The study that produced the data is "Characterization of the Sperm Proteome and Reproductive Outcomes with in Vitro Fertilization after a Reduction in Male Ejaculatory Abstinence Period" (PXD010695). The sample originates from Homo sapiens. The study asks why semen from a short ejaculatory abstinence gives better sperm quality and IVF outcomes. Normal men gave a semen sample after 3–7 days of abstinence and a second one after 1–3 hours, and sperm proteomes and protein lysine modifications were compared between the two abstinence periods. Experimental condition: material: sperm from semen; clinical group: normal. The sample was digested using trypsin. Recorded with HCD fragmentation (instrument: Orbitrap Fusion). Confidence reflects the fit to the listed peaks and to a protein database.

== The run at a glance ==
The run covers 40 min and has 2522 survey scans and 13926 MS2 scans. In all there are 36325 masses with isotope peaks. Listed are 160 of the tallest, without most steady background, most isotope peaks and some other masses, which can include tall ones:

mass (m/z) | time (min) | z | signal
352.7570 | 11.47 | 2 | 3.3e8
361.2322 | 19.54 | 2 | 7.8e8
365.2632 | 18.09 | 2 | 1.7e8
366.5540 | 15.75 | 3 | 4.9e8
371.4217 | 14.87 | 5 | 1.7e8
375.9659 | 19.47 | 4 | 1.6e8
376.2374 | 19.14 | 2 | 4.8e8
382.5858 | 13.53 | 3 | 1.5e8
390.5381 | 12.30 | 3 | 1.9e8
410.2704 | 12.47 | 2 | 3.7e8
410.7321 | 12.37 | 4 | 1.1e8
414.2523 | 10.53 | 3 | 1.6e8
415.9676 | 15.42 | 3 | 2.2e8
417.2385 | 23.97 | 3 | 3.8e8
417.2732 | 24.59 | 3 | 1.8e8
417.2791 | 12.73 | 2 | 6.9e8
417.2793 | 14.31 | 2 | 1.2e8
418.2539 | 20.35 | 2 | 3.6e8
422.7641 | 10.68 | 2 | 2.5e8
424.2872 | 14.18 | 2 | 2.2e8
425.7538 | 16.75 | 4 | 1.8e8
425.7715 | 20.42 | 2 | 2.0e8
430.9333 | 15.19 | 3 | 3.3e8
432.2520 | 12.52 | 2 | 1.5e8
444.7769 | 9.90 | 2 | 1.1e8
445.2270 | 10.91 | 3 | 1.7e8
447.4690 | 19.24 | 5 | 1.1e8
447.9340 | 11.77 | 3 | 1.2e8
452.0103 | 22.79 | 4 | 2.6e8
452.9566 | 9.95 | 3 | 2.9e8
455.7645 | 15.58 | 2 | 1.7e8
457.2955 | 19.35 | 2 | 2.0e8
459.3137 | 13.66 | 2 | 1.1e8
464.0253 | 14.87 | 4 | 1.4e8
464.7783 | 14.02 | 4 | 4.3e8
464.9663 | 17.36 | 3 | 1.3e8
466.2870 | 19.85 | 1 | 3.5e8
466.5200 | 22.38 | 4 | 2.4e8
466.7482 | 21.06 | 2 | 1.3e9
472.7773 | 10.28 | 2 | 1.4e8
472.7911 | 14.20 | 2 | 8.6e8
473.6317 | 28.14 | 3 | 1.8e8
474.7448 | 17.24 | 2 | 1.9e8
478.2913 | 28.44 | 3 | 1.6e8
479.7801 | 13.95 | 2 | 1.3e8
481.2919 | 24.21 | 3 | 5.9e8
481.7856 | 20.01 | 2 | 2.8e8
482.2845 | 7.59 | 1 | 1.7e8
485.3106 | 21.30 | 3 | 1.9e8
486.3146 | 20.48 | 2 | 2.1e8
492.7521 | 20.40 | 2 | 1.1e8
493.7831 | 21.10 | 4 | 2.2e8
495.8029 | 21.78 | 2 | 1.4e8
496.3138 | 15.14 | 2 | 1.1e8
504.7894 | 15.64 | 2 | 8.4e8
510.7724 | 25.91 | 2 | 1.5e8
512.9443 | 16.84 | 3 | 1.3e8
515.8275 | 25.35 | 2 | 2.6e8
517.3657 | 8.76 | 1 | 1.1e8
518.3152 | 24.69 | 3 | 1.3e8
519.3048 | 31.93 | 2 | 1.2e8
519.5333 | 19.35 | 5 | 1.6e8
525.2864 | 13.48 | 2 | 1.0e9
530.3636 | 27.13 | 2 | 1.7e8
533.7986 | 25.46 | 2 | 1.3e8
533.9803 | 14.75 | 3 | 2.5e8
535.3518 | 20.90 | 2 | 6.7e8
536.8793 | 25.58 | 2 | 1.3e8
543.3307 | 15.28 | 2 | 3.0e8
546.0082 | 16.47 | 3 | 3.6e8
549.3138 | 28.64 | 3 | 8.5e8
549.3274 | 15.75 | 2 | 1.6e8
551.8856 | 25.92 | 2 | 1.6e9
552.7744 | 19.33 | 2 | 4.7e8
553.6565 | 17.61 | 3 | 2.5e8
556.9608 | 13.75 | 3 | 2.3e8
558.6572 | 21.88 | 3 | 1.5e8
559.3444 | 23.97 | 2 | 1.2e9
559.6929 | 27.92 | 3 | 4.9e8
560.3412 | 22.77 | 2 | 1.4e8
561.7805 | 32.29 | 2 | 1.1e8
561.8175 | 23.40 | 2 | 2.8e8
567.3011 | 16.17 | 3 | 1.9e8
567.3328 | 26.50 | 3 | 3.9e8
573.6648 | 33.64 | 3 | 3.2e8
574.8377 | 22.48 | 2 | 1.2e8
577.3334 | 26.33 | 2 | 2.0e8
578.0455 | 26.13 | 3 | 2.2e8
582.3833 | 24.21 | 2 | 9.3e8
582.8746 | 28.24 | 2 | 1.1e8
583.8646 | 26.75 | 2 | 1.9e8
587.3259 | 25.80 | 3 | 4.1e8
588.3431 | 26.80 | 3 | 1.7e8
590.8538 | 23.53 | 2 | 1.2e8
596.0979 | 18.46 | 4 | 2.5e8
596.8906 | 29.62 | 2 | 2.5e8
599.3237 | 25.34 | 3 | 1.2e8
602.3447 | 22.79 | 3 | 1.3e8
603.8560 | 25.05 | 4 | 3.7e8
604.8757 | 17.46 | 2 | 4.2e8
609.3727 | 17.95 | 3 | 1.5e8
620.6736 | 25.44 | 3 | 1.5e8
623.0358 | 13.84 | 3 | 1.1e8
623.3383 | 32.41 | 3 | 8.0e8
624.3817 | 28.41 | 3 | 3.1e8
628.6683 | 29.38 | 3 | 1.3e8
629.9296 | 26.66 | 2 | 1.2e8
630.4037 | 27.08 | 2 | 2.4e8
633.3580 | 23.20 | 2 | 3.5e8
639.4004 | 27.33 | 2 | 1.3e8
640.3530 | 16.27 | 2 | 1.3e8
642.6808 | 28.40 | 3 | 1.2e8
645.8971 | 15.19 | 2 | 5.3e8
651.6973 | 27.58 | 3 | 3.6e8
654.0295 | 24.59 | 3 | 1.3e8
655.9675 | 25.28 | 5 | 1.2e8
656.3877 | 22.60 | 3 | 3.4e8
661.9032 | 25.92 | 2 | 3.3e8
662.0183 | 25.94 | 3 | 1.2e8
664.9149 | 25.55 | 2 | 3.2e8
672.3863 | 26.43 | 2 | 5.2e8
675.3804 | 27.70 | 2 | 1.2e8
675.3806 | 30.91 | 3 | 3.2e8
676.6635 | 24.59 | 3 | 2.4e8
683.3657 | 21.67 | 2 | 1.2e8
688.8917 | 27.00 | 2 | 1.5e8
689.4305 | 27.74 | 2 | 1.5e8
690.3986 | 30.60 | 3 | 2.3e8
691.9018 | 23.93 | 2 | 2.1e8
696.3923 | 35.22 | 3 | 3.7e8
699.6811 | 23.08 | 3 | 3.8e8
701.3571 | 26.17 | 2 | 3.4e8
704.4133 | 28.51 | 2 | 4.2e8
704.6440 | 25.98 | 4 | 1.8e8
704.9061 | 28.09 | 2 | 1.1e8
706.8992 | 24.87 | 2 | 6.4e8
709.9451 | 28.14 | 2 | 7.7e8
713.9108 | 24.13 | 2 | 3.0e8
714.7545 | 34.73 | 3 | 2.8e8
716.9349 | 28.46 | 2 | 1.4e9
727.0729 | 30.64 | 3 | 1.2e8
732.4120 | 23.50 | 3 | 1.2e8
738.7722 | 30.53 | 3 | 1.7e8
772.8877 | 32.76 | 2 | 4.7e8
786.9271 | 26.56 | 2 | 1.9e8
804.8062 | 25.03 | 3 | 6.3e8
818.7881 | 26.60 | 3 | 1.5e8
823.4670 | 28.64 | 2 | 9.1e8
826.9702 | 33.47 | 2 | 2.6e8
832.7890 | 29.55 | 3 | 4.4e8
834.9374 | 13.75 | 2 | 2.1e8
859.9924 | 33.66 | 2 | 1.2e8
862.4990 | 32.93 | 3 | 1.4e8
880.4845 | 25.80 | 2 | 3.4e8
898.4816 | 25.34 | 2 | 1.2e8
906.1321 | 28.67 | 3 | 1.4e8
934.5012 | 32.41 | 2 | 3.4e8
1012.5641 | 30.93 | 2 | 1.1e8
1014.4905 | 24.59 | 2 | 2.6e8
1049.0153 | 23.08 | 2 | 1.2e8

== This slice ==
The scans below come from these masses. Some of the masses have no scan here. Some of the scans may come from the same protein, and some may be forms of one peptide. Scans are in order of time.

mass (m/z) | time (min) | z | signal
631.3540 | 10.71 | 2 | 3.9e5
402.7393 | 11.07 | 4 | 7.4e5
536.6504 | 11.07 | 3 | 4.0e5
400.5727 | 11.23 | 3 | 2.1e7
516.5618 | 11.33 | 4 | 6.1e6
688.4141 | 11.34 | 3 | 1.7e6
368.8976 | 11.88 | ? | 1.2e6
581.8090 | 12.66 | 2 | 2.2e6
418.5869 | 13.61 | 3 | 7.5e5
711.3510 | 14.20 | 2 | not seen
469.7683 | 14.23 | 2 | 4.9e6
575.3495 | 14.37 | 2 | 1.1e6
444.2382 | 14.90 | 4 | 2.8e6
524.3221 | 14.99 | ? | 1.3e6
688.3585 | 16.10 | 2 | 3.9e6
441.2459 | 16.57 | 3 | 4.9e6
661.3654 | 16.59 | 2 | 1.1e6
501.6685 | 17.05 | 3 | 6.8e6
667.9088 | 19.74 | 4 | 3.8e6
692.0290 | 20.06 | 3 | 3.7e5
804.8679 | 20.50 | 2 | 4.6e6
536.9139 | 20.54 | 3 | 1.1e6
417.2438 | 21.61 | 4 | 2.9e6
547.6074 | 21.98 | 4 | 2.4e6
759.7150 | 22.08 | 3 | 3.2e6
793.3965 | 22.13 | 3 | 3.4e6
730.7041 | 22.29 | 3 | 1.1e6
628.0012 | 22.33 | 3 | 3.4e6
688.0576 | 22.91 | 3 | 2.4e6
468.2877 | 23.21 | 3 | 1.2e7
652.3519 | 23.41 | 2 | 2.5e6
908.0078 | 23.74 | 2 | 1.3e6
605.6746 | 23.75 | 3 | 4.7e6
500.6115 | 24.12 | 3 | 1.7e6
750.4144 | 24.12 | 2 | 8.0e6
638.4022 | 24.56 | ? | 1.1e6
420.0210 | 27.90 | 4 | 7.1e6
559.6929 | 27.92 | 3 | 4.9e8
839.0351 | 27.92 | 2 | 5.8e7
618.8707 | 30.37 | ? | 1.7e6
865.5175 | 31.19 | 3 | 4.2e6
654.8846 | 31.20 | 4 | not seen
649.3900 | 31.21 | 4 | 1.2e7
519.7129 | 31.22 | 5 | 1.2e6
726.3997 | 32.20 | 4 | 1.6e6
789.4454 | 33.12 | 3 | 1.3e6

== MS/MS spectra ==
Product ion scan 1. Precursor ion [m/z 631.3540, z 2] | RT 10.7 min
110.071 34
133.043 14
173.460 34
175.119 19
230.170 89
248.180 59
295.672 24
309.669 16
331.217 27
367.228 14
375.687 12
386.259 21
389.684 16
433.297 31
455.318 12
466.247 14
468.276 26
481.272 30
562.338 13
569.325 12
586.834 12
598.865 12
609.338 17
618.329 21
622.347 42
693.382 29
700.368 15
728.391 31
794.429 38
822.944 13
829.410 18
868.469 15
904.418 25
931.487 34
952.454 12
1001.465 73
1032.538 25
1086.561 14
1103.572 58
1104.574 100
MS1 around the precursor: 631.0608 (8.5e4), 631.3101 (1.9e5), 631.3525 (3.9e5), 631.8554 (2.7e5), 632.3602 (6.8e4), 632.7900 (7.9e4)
Likeliest peptide: [TMT6plex]-THTMEGK[TMT6plex] 99%
From: Kinesin-1 heavy chain (KIF5B, P33176) (or a close relative)
Fragment ions: {"230.170": "cleaved tag", "622.347": "prec-H2O++", "794.429": "y5", "931.487": "y6", "110.071": "imm(H)", "433.297": "y2", "693.382": "y4", "331.217": "b1", "468.276": "b2", "829.410": "b5", "700.368": "b4", "466.247": "y6++", "562.338": "y3", "569.325": "b3"}

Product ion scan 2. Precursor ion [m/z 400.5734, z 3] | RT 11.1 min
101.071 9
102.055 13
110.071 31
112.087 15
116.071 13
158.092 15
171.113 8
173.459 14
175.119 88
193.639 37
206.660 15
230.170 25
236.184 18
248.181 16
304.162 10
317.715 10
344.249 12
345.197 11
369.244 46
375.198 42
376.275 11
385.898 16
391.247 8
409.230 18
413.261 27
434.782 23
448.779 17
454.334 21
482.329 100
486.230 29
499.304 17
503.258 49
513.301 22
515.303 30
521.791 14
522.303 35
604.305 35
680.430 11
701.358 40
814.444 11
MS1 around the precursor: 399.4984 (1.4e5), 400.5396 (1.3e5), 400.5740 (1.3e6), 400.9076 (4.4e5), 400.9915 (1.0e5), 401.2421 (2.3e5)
Likeliest peptide: [TMT6plex]-RLPTQAER 99%
From: Testis-specific expressed protein 55 (TEX55, Q96M34)
Fragment ions: {"482.329": "b2-NH3", "175.119": "y1", "503.258": "y4", "375.198": "y3", "701.358": "y6", "193.639": "b1++", "604.305": "y5", "486.230": "y4-NH3", "413.261": "b5++", "230.170": "cleaved tag", "513.301": "b7++", "448.779": "b6++", "112.087": "imm(R-NH3)", "158.092": "y1-NH3", "102.055": "imm(E)", "814.444": "y7", "680.430": "b4-NH3", "304.162": "y2", "101.071": "imm(Q)"}

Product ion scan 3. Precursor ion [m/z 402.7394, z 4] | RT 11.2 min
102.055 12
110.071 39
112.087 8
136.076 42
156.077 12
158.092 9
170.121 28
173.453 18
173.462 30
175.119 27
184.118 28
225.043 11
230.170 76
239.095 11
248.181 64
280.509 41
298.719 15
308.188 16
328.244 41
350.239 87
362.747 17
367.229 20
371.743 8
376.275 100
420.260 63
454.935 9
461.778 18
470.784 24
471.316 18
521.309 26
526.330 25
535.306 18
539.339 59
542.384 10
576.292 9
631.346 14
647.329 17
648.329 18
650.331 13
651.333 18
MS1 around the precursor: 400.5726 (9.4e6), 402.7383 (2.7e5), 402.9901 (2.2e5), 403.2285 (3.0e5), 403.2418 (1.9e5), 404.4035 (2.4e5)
Likeliest peptide: [TMT6plex]-HK[TMT6plex]DTEYK[TMT6plex] 99%
From: Calmegin (CLGN, O14967)
Fragment ions: {"376.275": "y1", "230.170": "cleaved tag", "420.260": "b3++", "539.339": "y2", "136.076": "imm(Y)", "280.509": "b3+++", "110.071": "imm(H)", "184.118": "b1++", "470.784": "b4++", "367.229": "b1", "461.778": "b4-H2O++", "535.306": "b5++", "362.747": "b2++", "102.055": "imm(E)"}

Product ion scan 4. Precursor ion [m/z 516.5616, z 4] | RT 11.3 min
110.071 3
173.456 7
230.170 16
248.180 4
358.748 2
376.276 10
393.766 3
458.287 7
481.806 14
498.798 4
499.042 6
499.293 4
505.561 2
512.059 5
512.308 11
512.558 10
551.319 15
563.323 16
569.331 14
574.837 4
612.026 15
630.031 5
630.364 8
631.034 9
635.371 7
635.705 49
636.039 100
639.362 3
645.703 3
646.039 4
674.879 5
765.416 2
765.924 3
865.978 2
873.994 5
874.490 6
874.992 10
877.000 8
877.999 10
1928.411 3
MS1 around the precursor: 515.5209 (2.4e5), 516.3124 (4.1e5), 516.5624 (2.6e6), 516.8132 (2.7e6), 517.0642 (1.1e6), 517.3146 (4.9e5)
Likeliest peptide: [TMT6plex]-QK[TMT6plex]AEADK[TMT6plex]NDK[TMT6plex] 99%
From: Heat shock protein HSP 90-alpha (HSP90AA1, P07900) (or a close relative)
Fragment ions: {"563.323": "b9+++", "230.170": "cleaved tag", "551.319": "b6++", "481.806": "y4++", "512.308": "prec-NH3++++", "512.558": "prec-NH3++++ iso1", "376.276": "y1", "458.287": "b4++", "674.879": "y8++", "512.059": "prec-H2O++++", "574.837": "y6++", "639.362": "y7++", "393.766": "b3++"}

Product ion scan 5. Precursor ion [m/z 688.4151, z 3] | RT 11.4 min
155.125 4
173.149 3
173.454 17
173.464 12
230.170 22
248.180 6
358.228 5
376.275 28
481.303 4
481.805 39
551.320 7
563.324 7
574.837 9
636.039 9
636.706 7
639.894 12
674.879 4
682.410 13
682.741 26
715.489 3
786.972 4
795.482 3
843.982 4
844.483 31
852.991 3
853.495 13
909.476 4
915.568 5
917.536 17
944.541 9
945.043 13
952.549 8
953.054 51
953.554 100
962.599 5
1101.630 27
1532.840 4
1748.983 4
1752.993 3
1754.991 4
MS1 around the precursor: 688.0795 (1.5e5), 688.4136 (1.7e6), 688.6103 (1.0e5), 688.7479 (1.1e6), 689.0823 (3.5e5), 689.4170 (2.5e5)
The same neutral mass as scan 4, at another charge and at about the same time. Shared peaks include scan 4's b6++, y1, y4++, y6++ and y8++.
Likeliest peptide: [TMT6plex]-QK[TMT6plex]AEADK[TMT6plex]NDK[TMT6plex] 99%
From: Heat shock protein HSP 90-alpha (HSP90AA1, P07900) (or a close relative)
Fragment ions: {"481.805": "y4++", "844.483": "b9++", "376.275": "y1", "1101.630": "b6", "682.741": "prec-NH3+++", "230.170": "cleaved tag", "682.410": "prec-H2O+++", "574.837": "y6++", "551.320": "b6++", "962.599": "y4", "915.568": "b4", "358.228": "b1", "786.972": "b8++", "674.879": "y8++", "715.489": "b2"}

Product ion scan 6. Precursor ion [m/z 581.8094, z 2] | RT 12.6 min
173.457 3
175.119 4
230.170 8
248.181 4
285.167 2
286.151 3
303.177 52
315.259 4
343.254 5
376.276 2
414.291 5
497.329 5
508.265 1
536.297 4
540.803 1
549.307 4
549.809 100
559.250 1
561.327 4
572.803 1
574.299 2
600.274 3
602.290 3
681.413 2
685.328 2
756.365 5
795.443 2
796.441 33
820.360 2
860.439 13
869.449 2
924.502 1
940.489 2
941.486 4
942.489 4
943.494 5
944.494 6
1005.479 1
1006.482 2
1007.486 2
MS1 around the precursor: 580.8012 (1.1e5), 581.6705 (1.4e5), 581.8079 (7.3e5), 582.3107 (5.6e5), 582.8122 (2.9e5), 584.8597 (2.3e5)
Likeliest peptide: [TMT6plex]-LAM[Oxidation]PSDQR 99%
From: Testis-specific expressed protein 55 (TEX55, Q96M34)
Fragment ions: {"549.809": "prec-CH4SO++", "303.177": "y2", "796.441": "b6-CH4SO", "860.439": "b6", "230.170": "cleaved tag", "343.254": "b1", "414.291": "b2", "497.329": "b3-CH4SO", "756.365": "y7-CH4SO", "175.119": "y1", "561.327": "b3", "315.259": "a1", "286.151": "y2-NH3", "602.290": "y5", "285.167": "y2-H2O", "820.360": "y7", "685.328": "y6-CH4SO", "681.413": "b5-CH4SO", "924.502": "b7-CH4SO", "572.803": "prec-H2O++"}

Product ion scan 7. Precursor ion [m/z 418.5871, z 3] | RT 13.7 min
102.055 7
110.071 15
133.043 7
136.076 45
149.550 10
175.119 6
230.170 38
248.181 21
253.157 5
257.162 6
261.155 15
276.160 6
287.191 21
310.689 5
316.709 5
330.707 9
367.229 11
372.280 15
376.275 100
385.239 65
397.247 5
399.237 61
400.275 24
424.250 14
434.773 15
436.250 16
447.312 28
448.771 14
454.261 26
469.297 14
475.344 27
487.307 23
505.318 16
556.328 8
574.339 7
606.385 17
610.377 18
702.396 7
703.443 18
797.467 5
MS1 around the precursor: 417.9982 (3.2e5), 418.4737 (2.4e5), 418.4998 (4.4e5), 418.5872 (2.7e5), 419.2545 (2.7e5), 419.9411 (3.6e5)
Likeliest peptide: [TMT6plex]-HSPPMVK[TMT6plex] 99%
From: Phosphoribosyl pyrophosphate synthase-associated protein 1 (PRPSAP1, Q14558)
Fragment ions: {"376.275": "y1", "230.170": "cleaved tag", "475.344": "y2", "454.261": "b2", "703.443": "y4", "606.385": "y3", "436.250": "b2-H2O", "110.071": "imm(H)", "367.229": "b1", "276.160": "b3++"}

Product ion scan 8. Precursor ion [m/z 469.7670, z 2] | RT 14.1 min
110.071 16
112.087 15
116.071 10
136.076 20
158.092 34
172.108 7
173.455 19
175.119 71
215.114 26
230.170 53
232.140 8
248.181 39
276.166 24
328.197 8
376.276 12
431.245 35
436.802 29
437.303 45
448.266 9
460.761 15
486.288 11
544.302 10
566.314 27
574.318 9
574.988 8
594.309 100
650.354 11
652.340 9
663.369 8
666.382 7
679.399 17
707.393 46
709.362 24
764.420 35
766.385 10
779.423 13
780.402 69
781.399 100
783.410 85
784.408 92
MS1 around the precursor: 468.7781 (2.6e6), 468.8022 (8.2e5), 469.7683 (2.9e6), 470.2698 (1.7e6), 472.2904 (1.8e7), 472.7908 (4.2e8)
Likeliest peptide: [TMT6plex]-GGSYLGR 98%
From: Sulfhydryl oxidase 1 (QSOX1, O00391)
Fragment ions: {"594.309": "b4", "175.119": "y1", "230.170": "cleaved tag", "707.393": "b5", "764.420": "b6", "431.245": "b3", "158.092": "y1-NH3", "566.314": "a4", "215.114": "y2-NH3", "136.076": "imm(Y)", "679.399": "a5", "460.761": "prec-H2O++", "112.087": "imm(R-NH3)", "652.340": "y6", "232.140": "y2", "328.197": "y3-NH3"}

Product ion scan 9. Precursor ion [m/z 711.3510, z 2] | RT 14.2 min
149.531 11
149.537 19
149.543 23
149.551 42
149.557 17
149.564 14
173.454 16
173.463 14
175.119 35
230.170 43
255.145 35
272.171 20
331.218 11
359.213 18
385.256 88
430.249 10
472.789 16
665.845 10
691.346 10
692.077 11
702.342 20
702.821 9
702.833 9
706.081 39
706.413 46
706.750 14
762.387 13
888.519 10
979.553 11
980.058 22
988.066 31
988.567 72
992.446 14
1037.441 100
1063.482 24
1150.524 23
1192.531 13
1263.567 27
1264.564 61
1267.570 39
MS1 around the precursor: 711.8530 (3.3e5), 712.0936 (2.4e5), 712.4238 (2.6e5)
Likeliest peptide: [TMT6plex]-EASSSAC[Carbamidomethyl]DLPR 99%
From: 2-aminoethanethiol dioxygenase (ADO, Q96SZ5)
Fragment ions: {"1037.441": "b8", "385.256": "y3", "230.170": "cleaved tag", "255.145": "y2-NH3", "175.119": "y1", "1063.482": "y10", "1150.524": "b9", "702.342": "prec-H2O++", "272.171": "y2", "359.213": "b1", "992.446": "y9", "762.387": "b6", "331.218": "a1", "691.346": "b5", "430.249": "b2", "702.833": "prec-NH3++"}

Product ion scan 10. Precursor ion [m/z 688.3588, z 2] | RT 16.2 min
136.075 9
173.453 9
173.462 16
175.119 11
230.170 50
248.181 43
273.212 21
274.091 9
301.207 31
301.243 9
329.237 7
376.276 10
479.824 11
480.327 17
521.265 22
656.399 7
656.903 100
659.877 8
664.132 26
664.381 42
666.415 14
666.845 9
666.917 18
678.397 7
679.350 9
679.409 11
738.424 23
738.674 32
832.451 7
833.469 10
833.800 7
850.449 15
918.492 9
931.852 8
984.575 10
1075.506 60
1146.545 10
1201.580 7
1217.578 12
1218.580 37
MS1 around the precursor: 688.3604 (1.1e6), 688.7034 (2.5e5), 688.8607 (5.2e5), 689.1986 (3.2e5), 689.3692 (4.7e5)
Likeliest peptide: [TMT6plex]-APSTYTYTSR 55%
From: Radial spoke head protein 3 homolog (RSPH3, Q86UC2), if the peptide is right
Fragment ions: {"1075.506": "y9", "230.170": "cleaved tag", "301.207": "b1", "273.212": "a1", "850.449": "b6", "175.119": "y1", "136.075": "imm(Y)", "679.350": "prec-H2O++"}

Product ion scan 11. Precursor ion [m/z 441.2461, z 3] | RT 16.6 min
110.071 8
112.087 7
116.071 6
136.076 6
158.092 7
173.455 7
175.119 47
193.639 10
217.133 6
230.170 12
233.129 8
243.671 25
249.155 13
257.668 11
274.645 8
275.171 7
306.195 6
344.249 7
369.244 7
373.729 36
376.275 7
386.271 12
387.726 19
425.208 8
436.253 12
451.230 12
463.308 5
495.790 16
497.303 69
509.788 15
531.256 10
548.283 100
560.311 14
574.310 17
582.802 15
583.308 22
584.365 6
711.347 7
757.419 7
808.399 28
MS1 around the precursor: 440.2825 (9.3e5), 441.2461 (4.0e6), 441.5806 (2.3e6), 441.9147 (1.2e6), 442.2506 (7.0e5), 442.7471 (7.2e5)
Likeliest peptide: [TMT6plex]-RQPYPFER 99%
From: Mitochondrial coenzyme A transporter SLC25A42 (SLC25A42, Q86VD7)
Fragment ions: {"548.283": "y4", "497.303": "b2-NH3", "175.119": "y1", "808.399": "y6", "387.726": "b4++", "574.310": "b7++", "509.788": "b6++", "249.155": "b2-NH3++", "386.271": "b1", "436.253": "b5++", "451.230": "y3", "230.170": "cleaved tag", "257.668": "b2++", "531.256": "y4-NH3", "193.639": "b1++", "274.645": "y4++", "158.092": "y1-NH3", "757.419": "b4-NH3", "711.347": "y5", "112.087": "imm(R-NH3)", "306.195": "b3++", "136.076": "imm(Y)"}

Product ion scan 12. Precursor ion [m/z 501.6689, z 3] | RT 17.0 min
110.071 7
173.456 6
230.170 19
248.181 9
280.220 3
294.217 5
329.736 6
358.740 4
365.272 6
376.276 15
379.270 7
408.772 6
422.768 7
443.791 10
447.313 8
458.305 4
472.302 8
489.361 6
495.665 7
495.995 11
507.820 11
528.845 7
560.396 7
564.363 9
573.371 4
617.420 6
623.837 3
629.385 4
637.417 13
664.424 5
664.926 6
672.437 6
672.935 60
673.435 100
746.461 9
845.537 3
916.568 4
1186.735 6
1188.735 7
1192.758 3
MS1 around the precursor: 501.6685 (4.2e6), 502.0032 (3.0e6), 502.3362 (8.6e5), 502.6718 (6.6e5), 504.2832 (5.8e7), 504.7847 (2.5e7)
Likeliest peptide: [TMT6plex]-K[TMT6plex]EGAVLAK[TMT6plex] 95%
From: Sulfhydryl oxidase 1 (QSOX1, O00391)
Fragment ions: {"230.170": "cleaved tag", "376.276": "y1", "495.995": "prec-NH3+++", "564.363": "b7++", "472.302": "b5++", "447.313": "y2", "528.845": "b6++", "495.665": "prec-H2O+++", "422.768": "b4++", "560.396": "y3", "294.217": "b1++", "358.740": "b2++", "916.568": "y7"}

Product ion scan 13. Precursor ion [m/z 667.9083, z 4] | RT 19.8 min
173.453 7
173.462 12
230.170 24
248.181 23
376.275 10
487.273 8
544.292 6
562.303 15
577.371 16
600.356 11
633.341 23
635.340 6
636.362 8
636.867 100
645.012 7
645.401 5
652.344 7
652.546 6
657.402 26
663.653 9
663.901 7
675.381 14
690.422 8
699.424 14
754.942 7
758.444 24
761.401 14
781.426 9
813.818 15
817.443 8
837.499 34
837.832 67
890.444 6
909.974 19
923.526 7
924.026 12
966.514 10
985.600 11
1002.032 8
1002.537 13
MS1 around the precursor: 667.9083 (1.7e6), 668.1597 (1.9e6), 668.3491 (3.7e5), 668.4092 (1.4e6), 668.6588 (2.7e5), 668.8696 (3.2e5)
Likeliest peptide: [TMT6plex]-EQIVPK[TMT6plex]PEEEVAQK[TMT6plex]K[TMT6plex] 99%
From: Large ribosomal subunit protein uL22 (RPL17, P18621)
Fragment ions: {"657.402": "y11+++", "758.444": "y9++", "230.170": "cleaved tag", "577.371": "b6++", "699.424": "b4", "985.600": "y11++", "600.356": "b3", "376.275": "y1", "663.653": "prec-NH3++++", "690.422": "b8++", "487.273": "b2", "663.901": "prec-NH3++++ iso1", "754.942": "b9++", "645.401": "y7++"}

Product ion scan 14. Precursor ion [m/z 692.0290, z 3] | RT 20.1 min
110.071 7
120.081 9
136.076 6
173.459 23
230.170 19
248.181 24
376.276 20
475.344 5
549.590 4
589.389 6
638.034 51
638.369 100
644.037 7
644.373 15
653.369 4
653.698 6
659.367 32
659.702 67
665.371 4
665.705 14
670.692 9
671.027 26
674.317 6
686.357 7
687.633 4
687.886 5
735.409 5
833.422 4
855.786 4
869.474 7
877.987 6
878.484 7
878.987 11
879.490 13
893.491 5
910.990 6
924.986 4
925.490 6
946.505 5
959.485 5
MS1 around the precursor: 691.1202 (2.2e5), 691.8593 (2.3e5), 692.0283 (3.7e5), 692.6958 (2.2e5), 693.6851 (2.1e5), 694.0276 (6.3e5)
Likeliest peptide: unknown

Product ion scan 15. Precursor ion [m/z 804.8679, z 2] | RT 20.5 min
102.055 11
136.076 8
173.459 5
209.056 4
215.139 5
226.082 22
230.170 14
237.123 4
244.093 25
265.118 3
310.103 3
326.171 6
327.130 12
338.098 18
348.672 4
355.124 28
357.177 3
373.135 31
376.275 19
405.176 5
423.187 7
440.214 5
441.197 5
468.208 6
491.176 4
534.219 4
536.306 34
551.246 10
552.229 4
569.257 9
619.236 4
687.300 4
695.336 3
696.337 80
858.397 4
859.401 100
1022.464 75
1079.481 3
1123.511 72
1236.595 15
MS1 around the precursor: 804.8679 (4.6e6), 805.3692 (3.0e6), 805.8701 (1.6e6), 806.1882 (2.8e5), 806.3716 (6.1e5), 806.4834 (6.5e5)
Likeliest peptide: ENELTYYC[Carbamidomethyl]C[Carbamidomethyl]K[TMT6plex] 99%
From: CD59 glycoprotein (CD59, P13987)
Fragment ions: {"859.401": "y4", "696.337": "y3", "1022.464": "y5", "1123.511": "y6", "536.306": "y2", "373.135": "b3", "355.124": "b3-H2O", "244.093": "b2", "226.082": "b2-H2O", "376.275": "y1", "1236.595": "y7", "230.170": "cleaved tag", "102.055": "a1", "569.257": "b5-H2O", "136.076": "imm(Y)", "468.208": "b4-H2O", "215.139": "int(LT)", "237.123": "int(TY-CO)", "265.118": "int(TY)", "357.177": "int(NEL)"}

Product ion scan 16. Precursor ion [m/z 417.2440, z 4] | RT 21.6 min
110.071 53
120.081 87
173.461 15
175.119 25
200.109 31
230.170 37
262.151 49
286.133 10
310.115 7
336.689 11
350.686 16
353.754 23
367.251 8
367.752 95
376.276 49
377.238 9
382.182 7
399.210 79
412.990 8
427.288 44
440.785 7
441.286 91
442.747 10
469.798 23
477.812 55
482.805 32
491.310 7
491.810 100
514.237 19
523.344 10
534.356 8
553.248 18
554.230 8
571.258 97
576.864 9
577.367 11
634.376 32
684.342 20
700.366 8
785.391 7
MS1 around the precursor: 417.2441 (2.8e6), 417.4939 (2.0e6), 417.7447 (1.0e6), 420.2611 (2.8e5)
Likeliest peptide: [TMT6plex]-FK[TMT6plex]FTIGDHSR 99%
From: WD repeat-containing protein 1 (WDR1, O75083)
Fragment ions: {"491.810": "b4++", "571.258": "y5", "367.752": "b2++", "441.286": "b3++", "120.081": "imm(F)", "399.210": "y3", "110.071": "imm(H)", "262.151": "y2", "230.170": "cleaved tag", "482.805": "b4-H2O++", "634.376": "b7++", "200.109": "y3++", "175.119": "y1", "684.342": "y6", "514.237": "y4", "553.248": "y5-H2O", "577.367": "b6++ iso1", "286.133": "y5++", "576.864": "b6++", "377.238": "b1", "412.990": "prec-NH3++++", "554.230": "y5-NH3", "310.115": "int(GDH)", "785.391": "y7", "382.182": "y3-NH3"}

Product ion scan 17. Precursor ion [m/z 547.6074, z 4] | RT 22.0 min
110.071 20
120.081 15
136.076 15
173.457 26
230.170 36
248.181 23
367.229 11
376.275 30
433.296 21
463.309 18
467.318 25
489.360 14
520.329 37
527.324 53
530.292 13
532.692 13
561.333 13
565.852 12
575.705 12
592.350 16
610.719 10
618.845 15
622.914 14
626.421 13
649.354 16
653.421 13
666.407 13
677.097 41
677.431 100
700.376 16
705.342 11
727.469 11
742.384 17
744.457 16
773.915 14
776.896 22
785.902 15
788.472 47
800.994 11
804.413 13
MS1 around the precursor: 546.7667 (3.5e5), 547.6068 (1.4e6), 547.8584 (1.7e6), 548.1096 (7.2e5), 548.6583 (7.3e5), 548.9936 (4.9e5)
Likeliest peptide: [TMT6plex]-K[TMT6plex]IGVWK[TMT6plex]PVESK[TMT6plex] 99%
From: Regulator of G-protein signaling 22 (RGS22, Q8NE09)
Fragment ions: {"788.472": "y5", "230.170": "cleaved tag", "376.275": "y1", "467.318": "b6+++", "463.309": "y2", "592.350": "y3", "744.457": "y9++", "532.692": "b8+++", "666.407": "y7++", "575.705": "b9+++", "800.994": "y10++"}

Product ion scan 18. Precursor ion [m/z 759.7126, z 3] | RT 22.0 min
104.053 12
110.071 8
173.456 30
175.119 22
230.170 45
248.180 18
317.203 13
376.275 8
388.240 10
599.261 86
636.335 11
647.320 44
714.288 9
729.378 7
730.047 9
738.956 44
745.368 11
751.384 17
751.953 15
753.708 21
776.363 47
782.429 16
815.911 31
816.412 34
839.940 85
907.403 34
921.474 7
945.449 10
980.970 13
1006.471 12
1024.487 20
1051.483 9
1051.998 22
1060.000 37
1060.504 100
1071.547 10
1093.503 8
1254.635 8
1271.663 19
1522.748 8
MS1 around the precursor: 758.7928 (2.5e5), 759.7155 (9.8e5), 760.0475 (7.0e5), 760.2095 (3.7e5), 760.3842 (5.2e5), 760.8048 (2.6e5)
Likeliest peptide: [TMT6plex]-SASGDEMVSLK[TMT6plex]DYC[Carbamidomethyl]TR 99%
From: Heat shock protein HSP 90-alpha (HSP90AA1, P07900)
Fragment ions: {"599.261": "y4", "839.940": "b12++", "776.363": "b6", "230.170": "cleaved tag", "647.320": "b5", "816.412": "y11++ iso1", "907.403": "b7", "815.911": "y11++", "175.119": "y1", "753.708": "prec-H2O+++", "1271.663": "y8", "751.384": "y10++", "782.429": "b11++", "317.203": "b1", "980.970": "y15++", "1006.471": "b8", "104.053": "imm(M)", "636.335": "y8++", "945.449": "y14++", "388.240": "b2", "1071.547": "y6", "714.288": "y5", "1254.635": "y8-NH3", "1093.503": "b9", "921.474": "b13++"}

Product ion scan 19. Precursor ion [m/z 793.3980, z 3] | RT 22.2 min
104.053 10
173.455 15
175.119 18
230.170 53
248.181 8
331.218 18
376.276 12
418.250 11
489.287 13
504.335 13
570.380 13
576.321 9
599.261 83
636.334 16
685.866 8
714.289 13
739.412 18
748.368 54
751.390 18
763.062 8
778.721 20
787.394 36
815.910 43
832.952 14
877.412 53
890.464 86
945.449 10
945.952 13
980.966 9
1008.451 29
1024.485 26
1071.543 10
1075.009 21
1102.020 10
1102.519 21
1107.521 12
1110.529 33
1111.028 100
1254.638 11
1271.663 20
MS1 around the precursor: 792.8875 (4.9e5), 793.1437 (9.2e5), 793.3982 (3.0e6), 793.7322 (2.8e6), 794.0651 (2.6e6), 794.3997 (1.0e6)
Relative to scan 18, the neutral mass is about 101.06 Da heavier. Recurring here: scan 18's y5, y6, y8, y8++, y10++, y11++, y14++ and y15++. Shifted by that mass: that scan's b1 to 418.250 (b2 here), b2 to 489.287 (b3 here), b5 to 748.368 (b6 here), b6 to 877.412 (b7 here), b7 to 1008.451 (b8 here).
Likeliest peptide: [TMT6plex]-TSASGDEMVSLK[TMT6plex]DYC[Carbamidomethyl]TR 99%
From: Heat shock protein HSP 90-alpha (HSP90AA1, P07900)
Fragment ions: {"890.464": "b13++", "599.261": "y4", "748.368": "b6", "877.412": "b7", "230.170": "cleaved tag", "815.910": "y11++", "787.394": "prec-H2O+++", "1008.451": "b8", "1024.485": "y16++", "1271.663": "y8", "175.119": "y1", "751.390": "y10++", "331.218": "b1", "636.334": "y8++", "832.952": "b12++", "945.952": "y14++ iso1", "714.289": "y5", "489.287": "b3", "1107.521": "b9", "418.250": "b2", "1254.638": "y8-NH3", "1071.543": "y6", "945.449": "y14++", "104.053": "imm(M)", "980.966": "y15++", "576.321": "b4", "685.866": "y9++"}

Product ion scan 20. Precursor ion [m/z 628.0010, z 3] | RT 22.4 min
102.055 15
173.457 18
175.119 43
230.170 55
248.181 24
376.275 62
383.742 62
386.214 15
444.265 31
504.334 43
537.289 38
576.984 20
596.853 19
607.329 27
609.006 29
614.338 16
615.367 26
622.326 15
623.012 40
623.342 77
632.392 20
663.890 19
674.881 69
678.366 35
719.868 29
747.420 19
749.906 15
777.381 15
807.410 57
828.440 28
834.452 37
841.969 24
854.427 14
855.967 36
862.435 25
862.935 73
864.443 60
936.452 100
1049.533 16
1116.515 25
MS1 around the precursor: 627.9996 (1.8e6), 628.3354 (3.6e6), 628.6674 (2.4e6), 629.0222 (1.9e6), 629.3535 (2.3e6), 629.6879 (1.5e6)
Likeliest peptide: [TMT6plex]-VDWQENDFSK[TMT6plex]R 90%
From: Acetyl-CoA carboxylase 1 (ACACA, Q13085)
Fragment ions: {"383.742": "y4++", "230.170": "cleaved tag", "175.119": "y1", "444.265": "b2", "719.868": "y9++", "1116.515": "b7", "102.055": "imm(E)", "777.381": "y10++", "622.326": "prec-NH3+++"}

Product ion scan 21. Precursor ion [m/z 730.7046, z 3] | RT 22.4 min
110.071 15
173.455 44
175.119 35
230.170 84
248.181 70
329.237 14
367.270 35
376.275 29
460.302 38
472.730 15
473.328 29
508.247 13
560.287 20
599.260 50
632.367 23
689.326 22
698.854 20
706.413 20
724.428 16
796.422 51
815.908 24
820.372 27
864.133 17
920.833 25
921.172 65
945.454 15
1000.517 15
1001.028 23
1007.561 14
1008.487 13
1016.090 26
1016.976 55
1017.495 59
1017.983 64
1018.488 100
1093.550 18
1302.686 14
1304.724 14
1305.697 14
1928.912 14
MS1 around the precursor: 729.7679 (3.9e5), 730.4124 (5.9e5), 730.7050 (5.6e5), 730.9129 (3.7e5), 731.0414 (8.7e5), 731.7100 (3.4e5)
Compared with scan 18, the neutral mass is about 87.02 Da lighter. Shared peaks include that scan's y1, y4, y11++ and y14++. Shifted by that mass, divided by the ion's charge: scan 18's b5 to 560.287 (b4 here), b6 to 689.326 (b5 here), b7 to 820.372 (b6 here), b12++ to 796.422 (b11++ here).
Likeliest peptide: [TMT6plex]-ASGDEMVSLK[TMT6plex]DYC[Carbamidomethyl]TR 85%
From: Heat shock protein HSP 90-alpha (HSP90AA1, P07900)
Fragment ions: {"230.170": "cleaved tag", "796.422": "b11++", "599.260": "y4", "175.119": "y1", "820.372": "b6", "815.908": "y11++", "689.326": "b5", "560.287": "b4", "945.454": "y14++", "1008.487": "b14++"}

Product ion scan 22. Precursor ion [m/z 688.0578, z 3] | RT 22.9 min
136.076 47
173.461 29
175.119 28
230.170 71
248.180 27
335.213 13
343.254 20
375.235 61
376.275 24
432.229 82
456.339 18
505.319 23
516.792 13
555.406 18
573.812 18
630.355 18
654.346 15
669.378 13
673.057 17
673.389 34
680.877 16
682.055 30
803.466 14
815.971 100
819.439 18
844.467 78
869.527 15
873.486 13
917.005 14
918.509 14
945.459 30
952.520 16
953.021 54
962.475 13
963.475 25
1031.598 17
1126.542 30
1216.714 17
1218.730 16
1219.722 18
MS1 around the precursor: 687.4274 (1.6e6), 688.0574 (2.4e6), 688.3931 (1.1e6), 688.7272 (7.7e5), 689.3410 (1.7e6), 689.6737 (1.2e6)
Likeliest peptide: [TMT6plex]-SN[Deamidated]NK[TMT6plex]ENITIVDISR 98%
From: Transmembrane protein 126A (TMEM126A, Q9H061)
Fragment ions: {"815.971": "y12++", "432.229": "b2", "844.467": "b11++", "230.170": "cleaved tag", "375.235": "y3", "682.055": "prec-H2O+++", "175.119": "y1", "630.355": "b7++", "573.812": "b6++", "680.877": "b8++", "803.466": "y7", "873.486": "y13++", "516.792": "b5++"}

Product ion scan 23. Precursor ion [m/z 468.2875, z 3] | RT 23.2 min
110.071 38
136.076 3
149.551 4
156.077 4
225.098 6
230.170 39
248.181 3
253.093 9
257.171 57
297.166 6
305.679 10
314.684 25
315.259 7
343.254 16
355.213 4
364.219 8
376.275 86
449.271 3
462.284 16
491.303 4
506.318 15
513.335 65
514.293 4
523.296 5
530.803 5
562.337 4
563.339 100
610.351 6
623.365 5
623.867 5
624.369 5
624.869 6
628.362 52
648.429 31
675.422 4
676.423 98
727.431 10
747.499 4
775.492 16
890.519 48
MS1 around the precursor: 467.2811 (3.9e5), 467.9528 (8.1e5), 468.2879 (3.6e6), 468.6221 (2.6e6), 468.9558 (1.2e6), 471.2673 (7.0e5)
Likeliest peptide: [TMT6plex]-LYGLVDHK[TMT6plex] 99%
From: Testis-specific expressed protein 55 (TEX55, Q96M34)
Fragment ions: {"563.339": "b3", "676.423": "b4", "376.275": "y1", "513.335": "y2", "257.171": "y2++", "628.362": "y3", "890.519": "b6", "230.170": "cleaved tag", "110.071": "imm(H)", "648.429": "a4", "314.684": "y3++", "462.284": "prec-H2O+++", "343.254": "b1", "775.492": "b5", "506.318": "b2", "305.679": "y3-H2O++", "727.431": "y4", "253.093": "int(DH)", "364.219": "y4++", "315.259": "a1", "610.351": "y3-H2O", "225.098": "int(DH-CO)", "530.803": "y7++", "355.213": "y4-H2O++", "514.293": "b7++", "747.499": "a5", "449.271": "y6++", "136.076": "imm(Y)"}

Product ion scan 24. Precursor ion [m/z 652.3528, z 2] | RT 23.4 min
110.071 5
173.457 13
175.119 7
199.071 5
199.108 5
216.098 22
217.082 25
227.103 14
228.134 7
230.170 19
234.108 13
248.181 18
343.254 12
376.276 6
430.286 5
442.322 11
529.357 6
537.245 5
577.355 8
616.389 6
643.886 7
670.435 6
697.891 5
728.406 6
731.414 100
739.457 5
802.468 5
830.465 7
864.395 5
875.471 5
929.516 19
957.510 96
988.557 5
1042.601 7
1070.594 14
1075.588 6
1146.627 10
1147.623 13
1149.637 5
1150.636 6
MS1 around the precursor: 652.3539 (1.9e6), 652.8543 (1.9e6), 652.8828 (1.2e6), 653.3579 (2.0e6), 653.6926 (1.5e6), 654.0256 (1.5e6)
Likeliest peptide: [TMT6plex]-LVSSDPEINT 99%
From: Nuclear migration protein nudC (NUDC, Q9Y266)
Fragment ions: {"731.414": "b5", "957.510": "b7", "217.082": "y2-NH3", "216.098": "y2-H2O", "929.516": "a7", "230.170": "cleaved tag", "1070.594": "b8", "227.103": "int(PE)", "234.108": "y2", "343.254": "b1", "442.322": "b2", "1042.601": "a8", "228.134": "int(IN)", "529.357": "b3", "616.389": "b4", "199.108": "int(PE-CO)"}

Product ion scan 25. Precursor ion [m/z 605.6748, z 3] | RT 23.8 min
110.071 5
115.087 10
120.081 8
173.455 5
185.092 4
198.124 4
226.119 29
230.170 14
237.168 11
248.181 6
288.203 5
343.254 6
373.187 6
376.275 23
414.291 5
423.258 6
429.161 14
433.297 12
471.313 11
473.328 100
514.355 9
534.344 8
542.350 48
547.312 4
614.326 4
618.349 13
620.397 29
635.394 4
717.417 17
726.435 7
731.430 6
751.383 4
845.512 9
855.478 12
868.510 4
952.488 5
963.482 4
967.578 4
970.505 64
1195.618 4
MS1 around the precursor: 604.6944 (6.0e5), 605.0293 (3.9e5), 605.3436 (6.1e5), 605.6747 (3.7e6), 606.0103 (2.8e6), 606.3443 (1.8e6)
Likeliest peptide: [TMT6plex]-LAGAPSEDPQFPK[TMT6plex] 99%
From: Sulfhydryl oxidase 1 (QSOX1, O00391)
Fragment ions: {"473.328": "y2", "970.505": "b8", "542.350": "b4", "226.119": "int(PQ)", "620.397": "y3", "376.275": "y1", "230.170": "cleaved tag", "429.161": "int(PSED)", "855.478": "b7", "237.168": "y2++", "471.313": "b3", "845.512": "y5", "514.355": "a4", "120.081": "imm(F)", "726.435": "b6", "423.258": "y5++", "731.430": "y4-NH3", "343.254": "b1", "373.187": "int(PQF)", "952.488": "b8-H2O", "414.291": "b2", "1195.618": "b10", "185.092": "int(PS)", "198.124": "int(PQ-CO)"}

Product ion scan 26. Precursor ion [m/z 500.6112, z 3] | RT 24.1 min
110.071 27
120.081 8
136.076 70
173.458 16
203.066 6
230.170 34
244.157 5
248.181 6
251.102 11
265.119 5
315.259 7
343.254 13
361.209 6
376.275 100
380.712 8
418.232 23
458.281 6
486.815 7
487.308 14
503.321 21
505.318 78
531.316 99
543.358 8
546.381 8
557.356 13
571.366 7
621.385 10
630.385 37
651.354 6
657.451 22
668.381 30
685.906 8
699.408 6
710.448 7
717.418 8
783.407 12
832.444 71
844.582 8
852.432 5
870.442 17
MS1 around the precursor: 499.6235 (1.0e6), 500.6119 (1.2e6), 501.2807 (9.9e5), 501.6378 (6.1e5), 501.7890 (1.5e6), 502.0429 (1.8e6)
Likeliest peptide: [TMT6plex]-MGIVSDYEK[TMT6plex] 99%
From: Ubiquitin-like modifier-activating enzyme 5 (UBA5, Q9GZZ9)
Fragment ions: {"376.275": "y1", "531.316": "b3", "505.318": "y2", "832.444": "b6", "136.076": "imm(Y)", "630.385": "b4", "230.170": "cleaved tag", "668.381": "y3", "418.232": "b2", "503.321": "a3", "870.442": "y5", "487.308": "y2-H2O", "783.407": "y4", "717.418": "b5", "203.066": "int(SD)", "651.354": "y3-NH3", "699.408": "b5-H2O", "361.209": "b1", "852.432": "y5-H2O", "244.157": "y2-H2O++"}

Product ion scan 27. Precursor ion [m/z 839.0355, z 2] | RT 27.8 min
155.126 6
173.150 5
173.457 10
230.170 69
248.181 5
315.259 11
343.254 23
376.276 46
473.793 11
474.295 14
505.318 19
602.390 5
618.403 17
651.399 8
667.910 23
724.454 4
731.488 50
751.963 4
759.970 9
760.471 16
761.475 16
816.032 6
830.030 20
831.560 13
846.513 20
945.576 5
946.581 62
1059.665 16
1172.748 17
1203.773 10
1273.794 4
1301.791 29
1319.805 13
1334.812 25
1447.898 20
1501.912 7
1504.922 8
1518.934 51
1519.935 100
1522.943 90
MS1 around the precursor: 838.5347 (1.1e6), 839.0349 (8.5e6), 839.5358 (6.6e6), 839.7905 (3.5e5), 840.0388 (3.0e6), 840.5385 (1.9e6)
Likeliest peptide: [TMT6plex]-IMK[TMT6plex]DILEK[TMT6plex] 99%
From: Heat shock protein HSP 90-alpha (HSP90AA1, P07900)
Fragment ions: {"230.170": "cleaved tag", "946.581": "b4", "731.488": "y4", "376.276": "y1", "1301.791": "b7", "1334.812": "y7", "667.910": "y7++", "343.254": "b1", "830.030": "prec-H2O++", "846.513": "y5", "505.318": "y2", "618.403": "y3", "1172.748": "b6", "1059.665": "b5", "474.295": "b2", "831.560": "b3", "473.793": "b4++", "315.259": "a1", "1203.773": "y6", "651.399": "b7++", "602.390": "y6++", "1273.794": "a7"}

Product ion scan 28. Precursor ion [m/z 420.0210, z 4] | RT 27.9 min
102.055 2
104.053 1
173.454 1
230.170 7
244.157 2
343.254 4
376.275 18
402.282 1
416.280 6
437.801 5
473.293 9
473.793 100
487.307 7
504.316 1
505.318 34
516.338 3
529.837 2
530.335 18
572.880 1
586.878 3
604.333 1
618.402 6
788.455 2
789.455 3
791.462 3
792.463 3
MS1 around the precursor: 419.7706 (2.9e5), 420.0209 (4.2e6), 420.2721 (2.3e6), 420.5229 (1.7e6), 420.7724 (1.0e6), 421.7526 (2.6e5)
The same neutral mass as scan 27, at another charge and at about the same time. Shared peaks include that scan's b1, b4++, y1, y2 and y3.
Likeliest peptide: [TMT6plex]-IMK[TMT6plex]DILEK[TMT6plex] 99%
From: Heat shock protein HSP 90-alpha (HSP90AA1, P07900)
Fragment ions: {"473.793": "b4++", "505.318": "y2", "376.275": "y1", "530.335": "b5++", "473.293": "int(K[TMT6plex]D)", "487.307": "y2-H2O", "230.170": "cleaved tag", "416.280": "b3++", "618.402": "y3", "343.254": "b1", "586.878": "b6++", "244.157": "y2-H2O++", "102.055": "imm(E)", "104.053": "imm(M)", "604.333": "int(MK[TMT6plex]D)"}

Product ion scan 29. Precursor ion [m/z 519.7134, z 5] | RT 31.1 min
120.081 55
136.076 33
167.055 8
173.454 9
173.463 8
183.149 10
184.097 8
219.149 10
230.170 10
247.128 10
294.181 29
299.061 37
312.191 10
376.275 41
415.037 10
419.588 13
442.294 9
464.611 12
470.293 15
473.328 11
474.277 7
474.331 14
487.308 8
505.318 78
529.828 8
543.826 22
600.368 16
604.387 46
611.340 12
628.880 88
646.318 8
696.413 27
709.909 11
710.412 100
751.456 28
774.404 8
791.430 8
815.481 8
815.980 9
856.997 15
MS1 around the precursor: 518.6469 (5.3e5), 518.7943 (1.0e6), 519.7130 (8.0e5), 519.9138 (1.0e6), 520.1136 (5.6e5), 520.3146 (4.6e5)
Likeliest peptide: [TMT6plex]-K[TMT6plex]HSQFIGYPITLFVEK[TMT6plex] 99%
From: Heat shock protein HSP 90-alpha (HSP90AA1, P07900) (or a close relative)
Fragment ions: {"710.412": "b8++", "628.880": "b7++", "505.318": "y2", "120.081": "imm(F)", "604.387": "y3", "376.275": "y1", "136.076": "imm(Y)", "294.181": "y3-NH3++", "751.456": "y4", "543.826": "b5++", "600.368": "b6++", "470.293": "b4++", "856.997": "b11-H2O++", "419.588": "b7+++", "230.170": "cleaved tag", "312.191": "int(PIT)", "815.980": "b10++ iso1", "815.481": "b10++", "487.308": "y2-H2O"}

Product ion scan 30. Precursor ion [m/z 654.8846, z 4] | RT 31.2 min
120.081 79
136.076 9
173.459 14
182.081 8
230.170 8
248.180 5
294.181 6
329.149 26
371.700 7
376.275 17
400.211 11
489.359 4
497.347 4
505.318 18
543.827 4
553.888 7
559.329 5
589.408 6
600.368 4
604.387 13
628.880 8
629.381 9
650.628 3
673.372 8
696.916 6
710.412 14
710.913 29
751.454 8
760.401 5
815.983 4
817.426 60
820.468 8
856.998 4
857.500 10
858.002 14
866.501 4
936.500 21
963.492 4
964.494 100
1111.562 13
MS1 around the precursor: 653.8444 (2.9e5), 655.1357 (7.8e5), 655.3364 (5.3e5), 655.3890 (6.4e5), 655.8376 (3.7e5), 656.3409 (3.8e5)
Likeliest peptide: no reliable match

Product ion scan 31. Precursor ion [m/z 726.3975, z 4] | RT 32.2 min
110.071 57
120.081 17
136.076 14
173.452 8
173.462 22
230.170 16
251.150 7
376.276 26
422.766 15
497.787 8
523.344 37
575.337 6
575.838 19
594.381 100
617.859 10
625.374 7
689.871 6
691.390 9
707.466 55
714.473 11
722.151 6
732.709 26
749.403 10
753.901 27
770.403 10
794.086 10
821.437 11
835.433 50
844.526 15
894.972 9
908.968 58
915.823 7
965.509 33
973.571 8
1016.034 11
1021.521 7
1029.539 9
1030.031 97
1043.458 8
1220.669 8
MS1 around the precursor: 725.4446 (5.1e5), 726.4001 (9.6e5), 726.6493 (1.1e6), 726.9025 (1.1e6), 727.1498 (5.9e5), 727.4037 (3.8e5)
Likeliest peptide: [TMT6plex]-FETEK[TMT6plex]NNGAGYFLEHLAFK[TMT6plex] 99%
From: Cytochrome b-c1 complex subunit 1, mitochondrial (UQCRC1, P31930)
Fragment ions: {"594.381": "y3", "1030.031": "b14++", "908.968": "b12++", "110.071": "imm(H)", "707.466": "y4", "835.433": "b11++", "523.344": "y2", "965.509": "b13++", "753.901": "b10++", "376.276": "y1", "732.709": "b15+++", "120.081": "imm(F)", "230.170": "cleaved tag", "844.526": "y5", "422.766": "y5++", "136.076": "imm(Y)", "770.403": "b16+++", "794.086": "b17+++", "973.571": "y6", "251.150": "int(HL)", "1021.521": "b14-NH3++", "689.871": "b8++"}

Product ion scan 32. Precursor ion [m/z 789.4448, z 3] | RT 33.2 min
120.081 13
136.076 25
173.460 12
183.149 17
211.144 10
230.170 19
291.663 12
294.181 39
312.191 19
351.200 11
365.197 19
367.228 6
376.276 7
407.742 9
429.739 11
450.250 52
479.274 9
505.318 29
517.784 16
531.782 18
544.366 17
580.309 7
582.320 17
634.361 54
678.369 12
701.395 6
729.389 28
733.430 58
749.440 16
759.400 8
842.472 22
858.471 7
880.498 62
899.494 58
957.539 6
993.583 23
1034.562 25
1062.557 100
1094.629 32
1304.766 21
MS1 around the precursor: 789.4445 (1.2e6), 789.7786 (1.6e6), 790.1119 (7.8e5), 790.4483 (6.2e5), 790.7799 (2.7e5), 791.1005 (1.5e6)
Likeliest peptide: [TMT6plex]-HSQFIGYPITLFVEK[TMT6plex]E 99%
From: Heat shock protein HSP 90-alpha (HSP90AA1, P07900)
Fragment ions: {"1062.557": "b7", "880.498": "y5", "733.430": "y4", "899.494": "b6", "634.361": "y3", "450.250": "b6++", "294.181": "int(PIT-H2O)", "1094.629": "y7", "505.318": "y2", "729.389": "b4", "1034.562": "a7", "136.076": "imm(Y)", "993.583": "y6", "842.472": "b5", "1304.766": "y9", "365.197": "b4++", "230.170": "cleaved tag", "312.191": "int(PIT)", "531.782": "b7++", "183.149": "int(PI-CO)", "582.320": "b3", "120.081": "imm(F)", "291.663": "b3++", "678.369": "b10-H2O++", "211.144": "int(PI)", "858.471": "b13-NH3++", "580.309": "b8++", "701.395": "a4", "367.228": "b1"}

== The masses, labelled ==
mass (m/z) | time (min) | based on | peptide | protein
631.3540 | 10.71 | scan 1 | [TMT6plex]-THTMEGK[TMT6plex] | KIF5B (or a close relative)
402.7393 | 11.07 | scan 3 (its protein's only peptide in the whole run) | [TMT6plex]-HK[TMT6plex]DTEYK[TMT6plex] | CLGN (rests on one peptide)
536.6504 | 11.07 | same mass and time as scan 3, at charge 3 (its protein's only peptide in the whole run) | [TMT6plex]-HK[TMT6plex]DTEYK[TMT6plex] | CLGN (rests on one peptide)
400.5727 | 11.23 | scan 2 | [TMT6plex]-RLPTQAER | TEX55
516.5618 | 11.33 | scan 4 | [TMT6plex]-QK[TMT6plex]AEADK[TMT6plex]NDK[TMT6plex] | HSP90AA1 (or a close relative)
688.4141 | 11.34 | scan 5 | [TMT6plex]-QK[TMT6plex]AEADK[TMT6plex]NDK[TMT6plex] | HSP90AA1 (or a close relative)
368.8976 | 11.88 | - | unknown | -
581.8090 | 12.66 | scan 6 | [TMT6plex]-LAM[Oxidation]PSDQR | TEX55
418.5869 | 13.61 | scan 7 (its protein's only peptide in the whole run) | [TMT6plex]-HSPPMVK[TMT6plex] | PRPSAP1 (rests on one peptide)
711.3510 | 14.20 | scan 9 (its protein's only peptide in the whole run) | [TMT6plex]-EASSSAC[Carbamidomethyl]DLPR | ADO (rests on one peptide)
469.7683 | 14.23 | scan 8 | [TMT6plex]-GGSYLGR | QSOX1
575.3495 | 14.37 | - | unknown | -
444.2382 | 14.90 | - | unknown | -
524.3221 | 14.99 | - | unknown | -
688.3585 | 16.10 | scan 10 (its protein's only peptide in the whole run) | [TMT6plex]-APSTYTYTSR (uncertain) | RSPH3, if the peptide is right (rests on one peptide)
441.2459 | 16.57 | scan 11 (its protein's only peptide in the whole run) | [TMT6plex]-RQPYPFER | SLC25A42 (rests on one peptide)
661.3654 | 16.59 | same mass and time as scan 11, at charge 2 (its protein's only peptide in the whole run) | [TMT6plex]-RQPYPFER | SLC25A42 (rests on one peptide)
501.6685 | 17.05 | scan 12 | [TMT6plex]-K[TMT6plex]EGAVLAK[TMT6plex] | QSOX1
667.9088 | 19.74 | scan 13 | [TMT6plex]-EQIVPK[TMT6plex]PEEEVAQK[TMT6plex]K[TMT6plex] | RPL17
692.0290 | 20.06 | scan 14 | unknown | -
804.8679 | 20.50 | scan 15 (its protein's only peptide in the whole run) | ENELTYYC[Carbamidomethyl]C[Carbamidomethyl]K[TMT6plex] | CD59 (rests on one peptide)
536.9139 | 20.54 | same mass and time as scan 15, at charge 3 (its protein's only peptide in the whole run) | ENELTYYC[Carbamidomethyl]C[Carbamidomethyl]K[TMT6plex] | CD59 (rests on one peptide)
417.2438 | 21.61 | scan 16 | [TMT6plex]-FK[TMT6plex]FTIGDHSR | WDR1
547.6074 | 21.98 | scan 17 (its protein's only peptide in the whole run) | [TMT6plex]-K[TMT6plex]IGVWK[TMT6plex]PVESK[TMT6plex] | RGS22 (rests on one peptide)
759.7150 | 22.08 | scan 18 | [TMT6plex]-SASGDEMVSLK[TMT6plex]DYC[Carbamidomethyl]TR | HSP90AA1
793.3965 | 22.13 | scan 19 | [TMT6plex]-TSASGDEMVSLK[TMT6plex]DYC[Carbamidomethyl]TR | HSP90AA1
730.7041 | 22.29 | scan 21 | [TMT6plex]-ASGDEMVSLK[TMT6plex]DYC[Carbamidomethyl]TR | HSP90AA1
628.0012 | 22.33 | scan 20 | [TMT6plex]-VDWQENDFSK[TMT6plex]R | ACACA
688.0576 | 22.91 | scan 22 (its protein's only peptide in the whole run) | [TMT6plex]-SN[Deamidated]NK[TMT6plex]ENITIVDISR | TMEM126A (rests on one peptide)
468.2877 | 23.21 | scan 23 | [TMT6plex]-LYGLVDHK[TMT6plex] | TEX55
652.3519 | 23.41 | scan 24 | [TMT6plex]-LVSSDPEINT | NUDC
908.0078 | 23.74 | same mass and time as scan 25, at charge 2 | [TMT6plex]-LAGAPSEDPQFPK[TMT6plex] | QSOX1
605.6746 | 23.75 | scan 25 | [TMT6plex]-LAGAPSEDPQFPK[TMT6plex] | QSOX1
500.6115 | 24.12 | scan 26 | [TMT6plex]-MGIVSDYEK[TMT6plex] | UBA5
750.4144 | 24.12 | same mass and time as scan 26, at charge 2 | [TMT6plex]-MGIVSDYEK[TMT6plex] | UBA5
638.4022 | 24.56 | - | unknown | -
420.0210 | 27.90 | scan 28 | [TMT6plex]-IMK[TMT6plex]DILEK[TMT6plex] | HSP90AA1
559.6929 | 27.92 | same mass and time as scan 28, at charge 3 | [TMT6plex]-IMK[TMT6plex]DILEK[TMT6plex] | HSP90AA1
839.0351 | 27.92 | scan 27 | [TMT6plex]-IMK[TMT6plex]DILEK[TMT6plex] | HSP90AA1
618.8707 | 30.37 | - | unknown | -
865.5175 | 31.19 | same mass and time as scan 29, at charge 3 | [TMT6plex]-K[TMT6plex]HSQFIGYPITLFVEK[TMT6plex] | HSP90AA1 (or a close relative)
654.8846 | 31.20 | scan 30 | unknown | -
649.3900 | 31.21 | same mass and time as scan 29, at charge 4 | [TMT6plex]-K[TMT6plex]HSQFIGYPITLFVEK[TMT6plex] | HSP90AA1 (or a close relative)
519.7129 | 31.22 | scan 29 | [TMT6plex]-K[TMT6plex]HSQFIGYPITLFVEK[TMT6plex] | HSP90AA1 (or a close relative)
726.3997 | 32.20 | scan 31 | [TMT6plex]-FETEK[TMT6plex]NNGAGYFLEHLAFK[TMT6plex] | UQCRC1
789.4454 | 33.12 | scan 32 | [TMT6plex]-HSQFIGYPITLFVEK[TMT6plex]E | HSP90AA1

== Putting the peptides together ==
- Scans 2, 6 and 23: 3 peptides of Testis-specific expressed protein 55 (TEX55, Q96M34). These scans cover residues 149-156, 166-173 and 294-301 of its 536 residues.
- Scans 4, 5, 18, 19, 21, 27, 28, 29 and 32: 7 peptides of Heat shock protein HSP 90-alpha (HSP90AA1, P07900). These scans cover residues 209-225, 467-483, 574-581 and 648-657 of its 732 residues. 2 of the peptides could also come from a close relative.
- Scans 8, 12 and 25: 3 peptides of Sulfhydryl oxidase 1 (QSOX1, O00391). These scans cover residues 195-201, 379-386 and 488-500 of its 747 residues.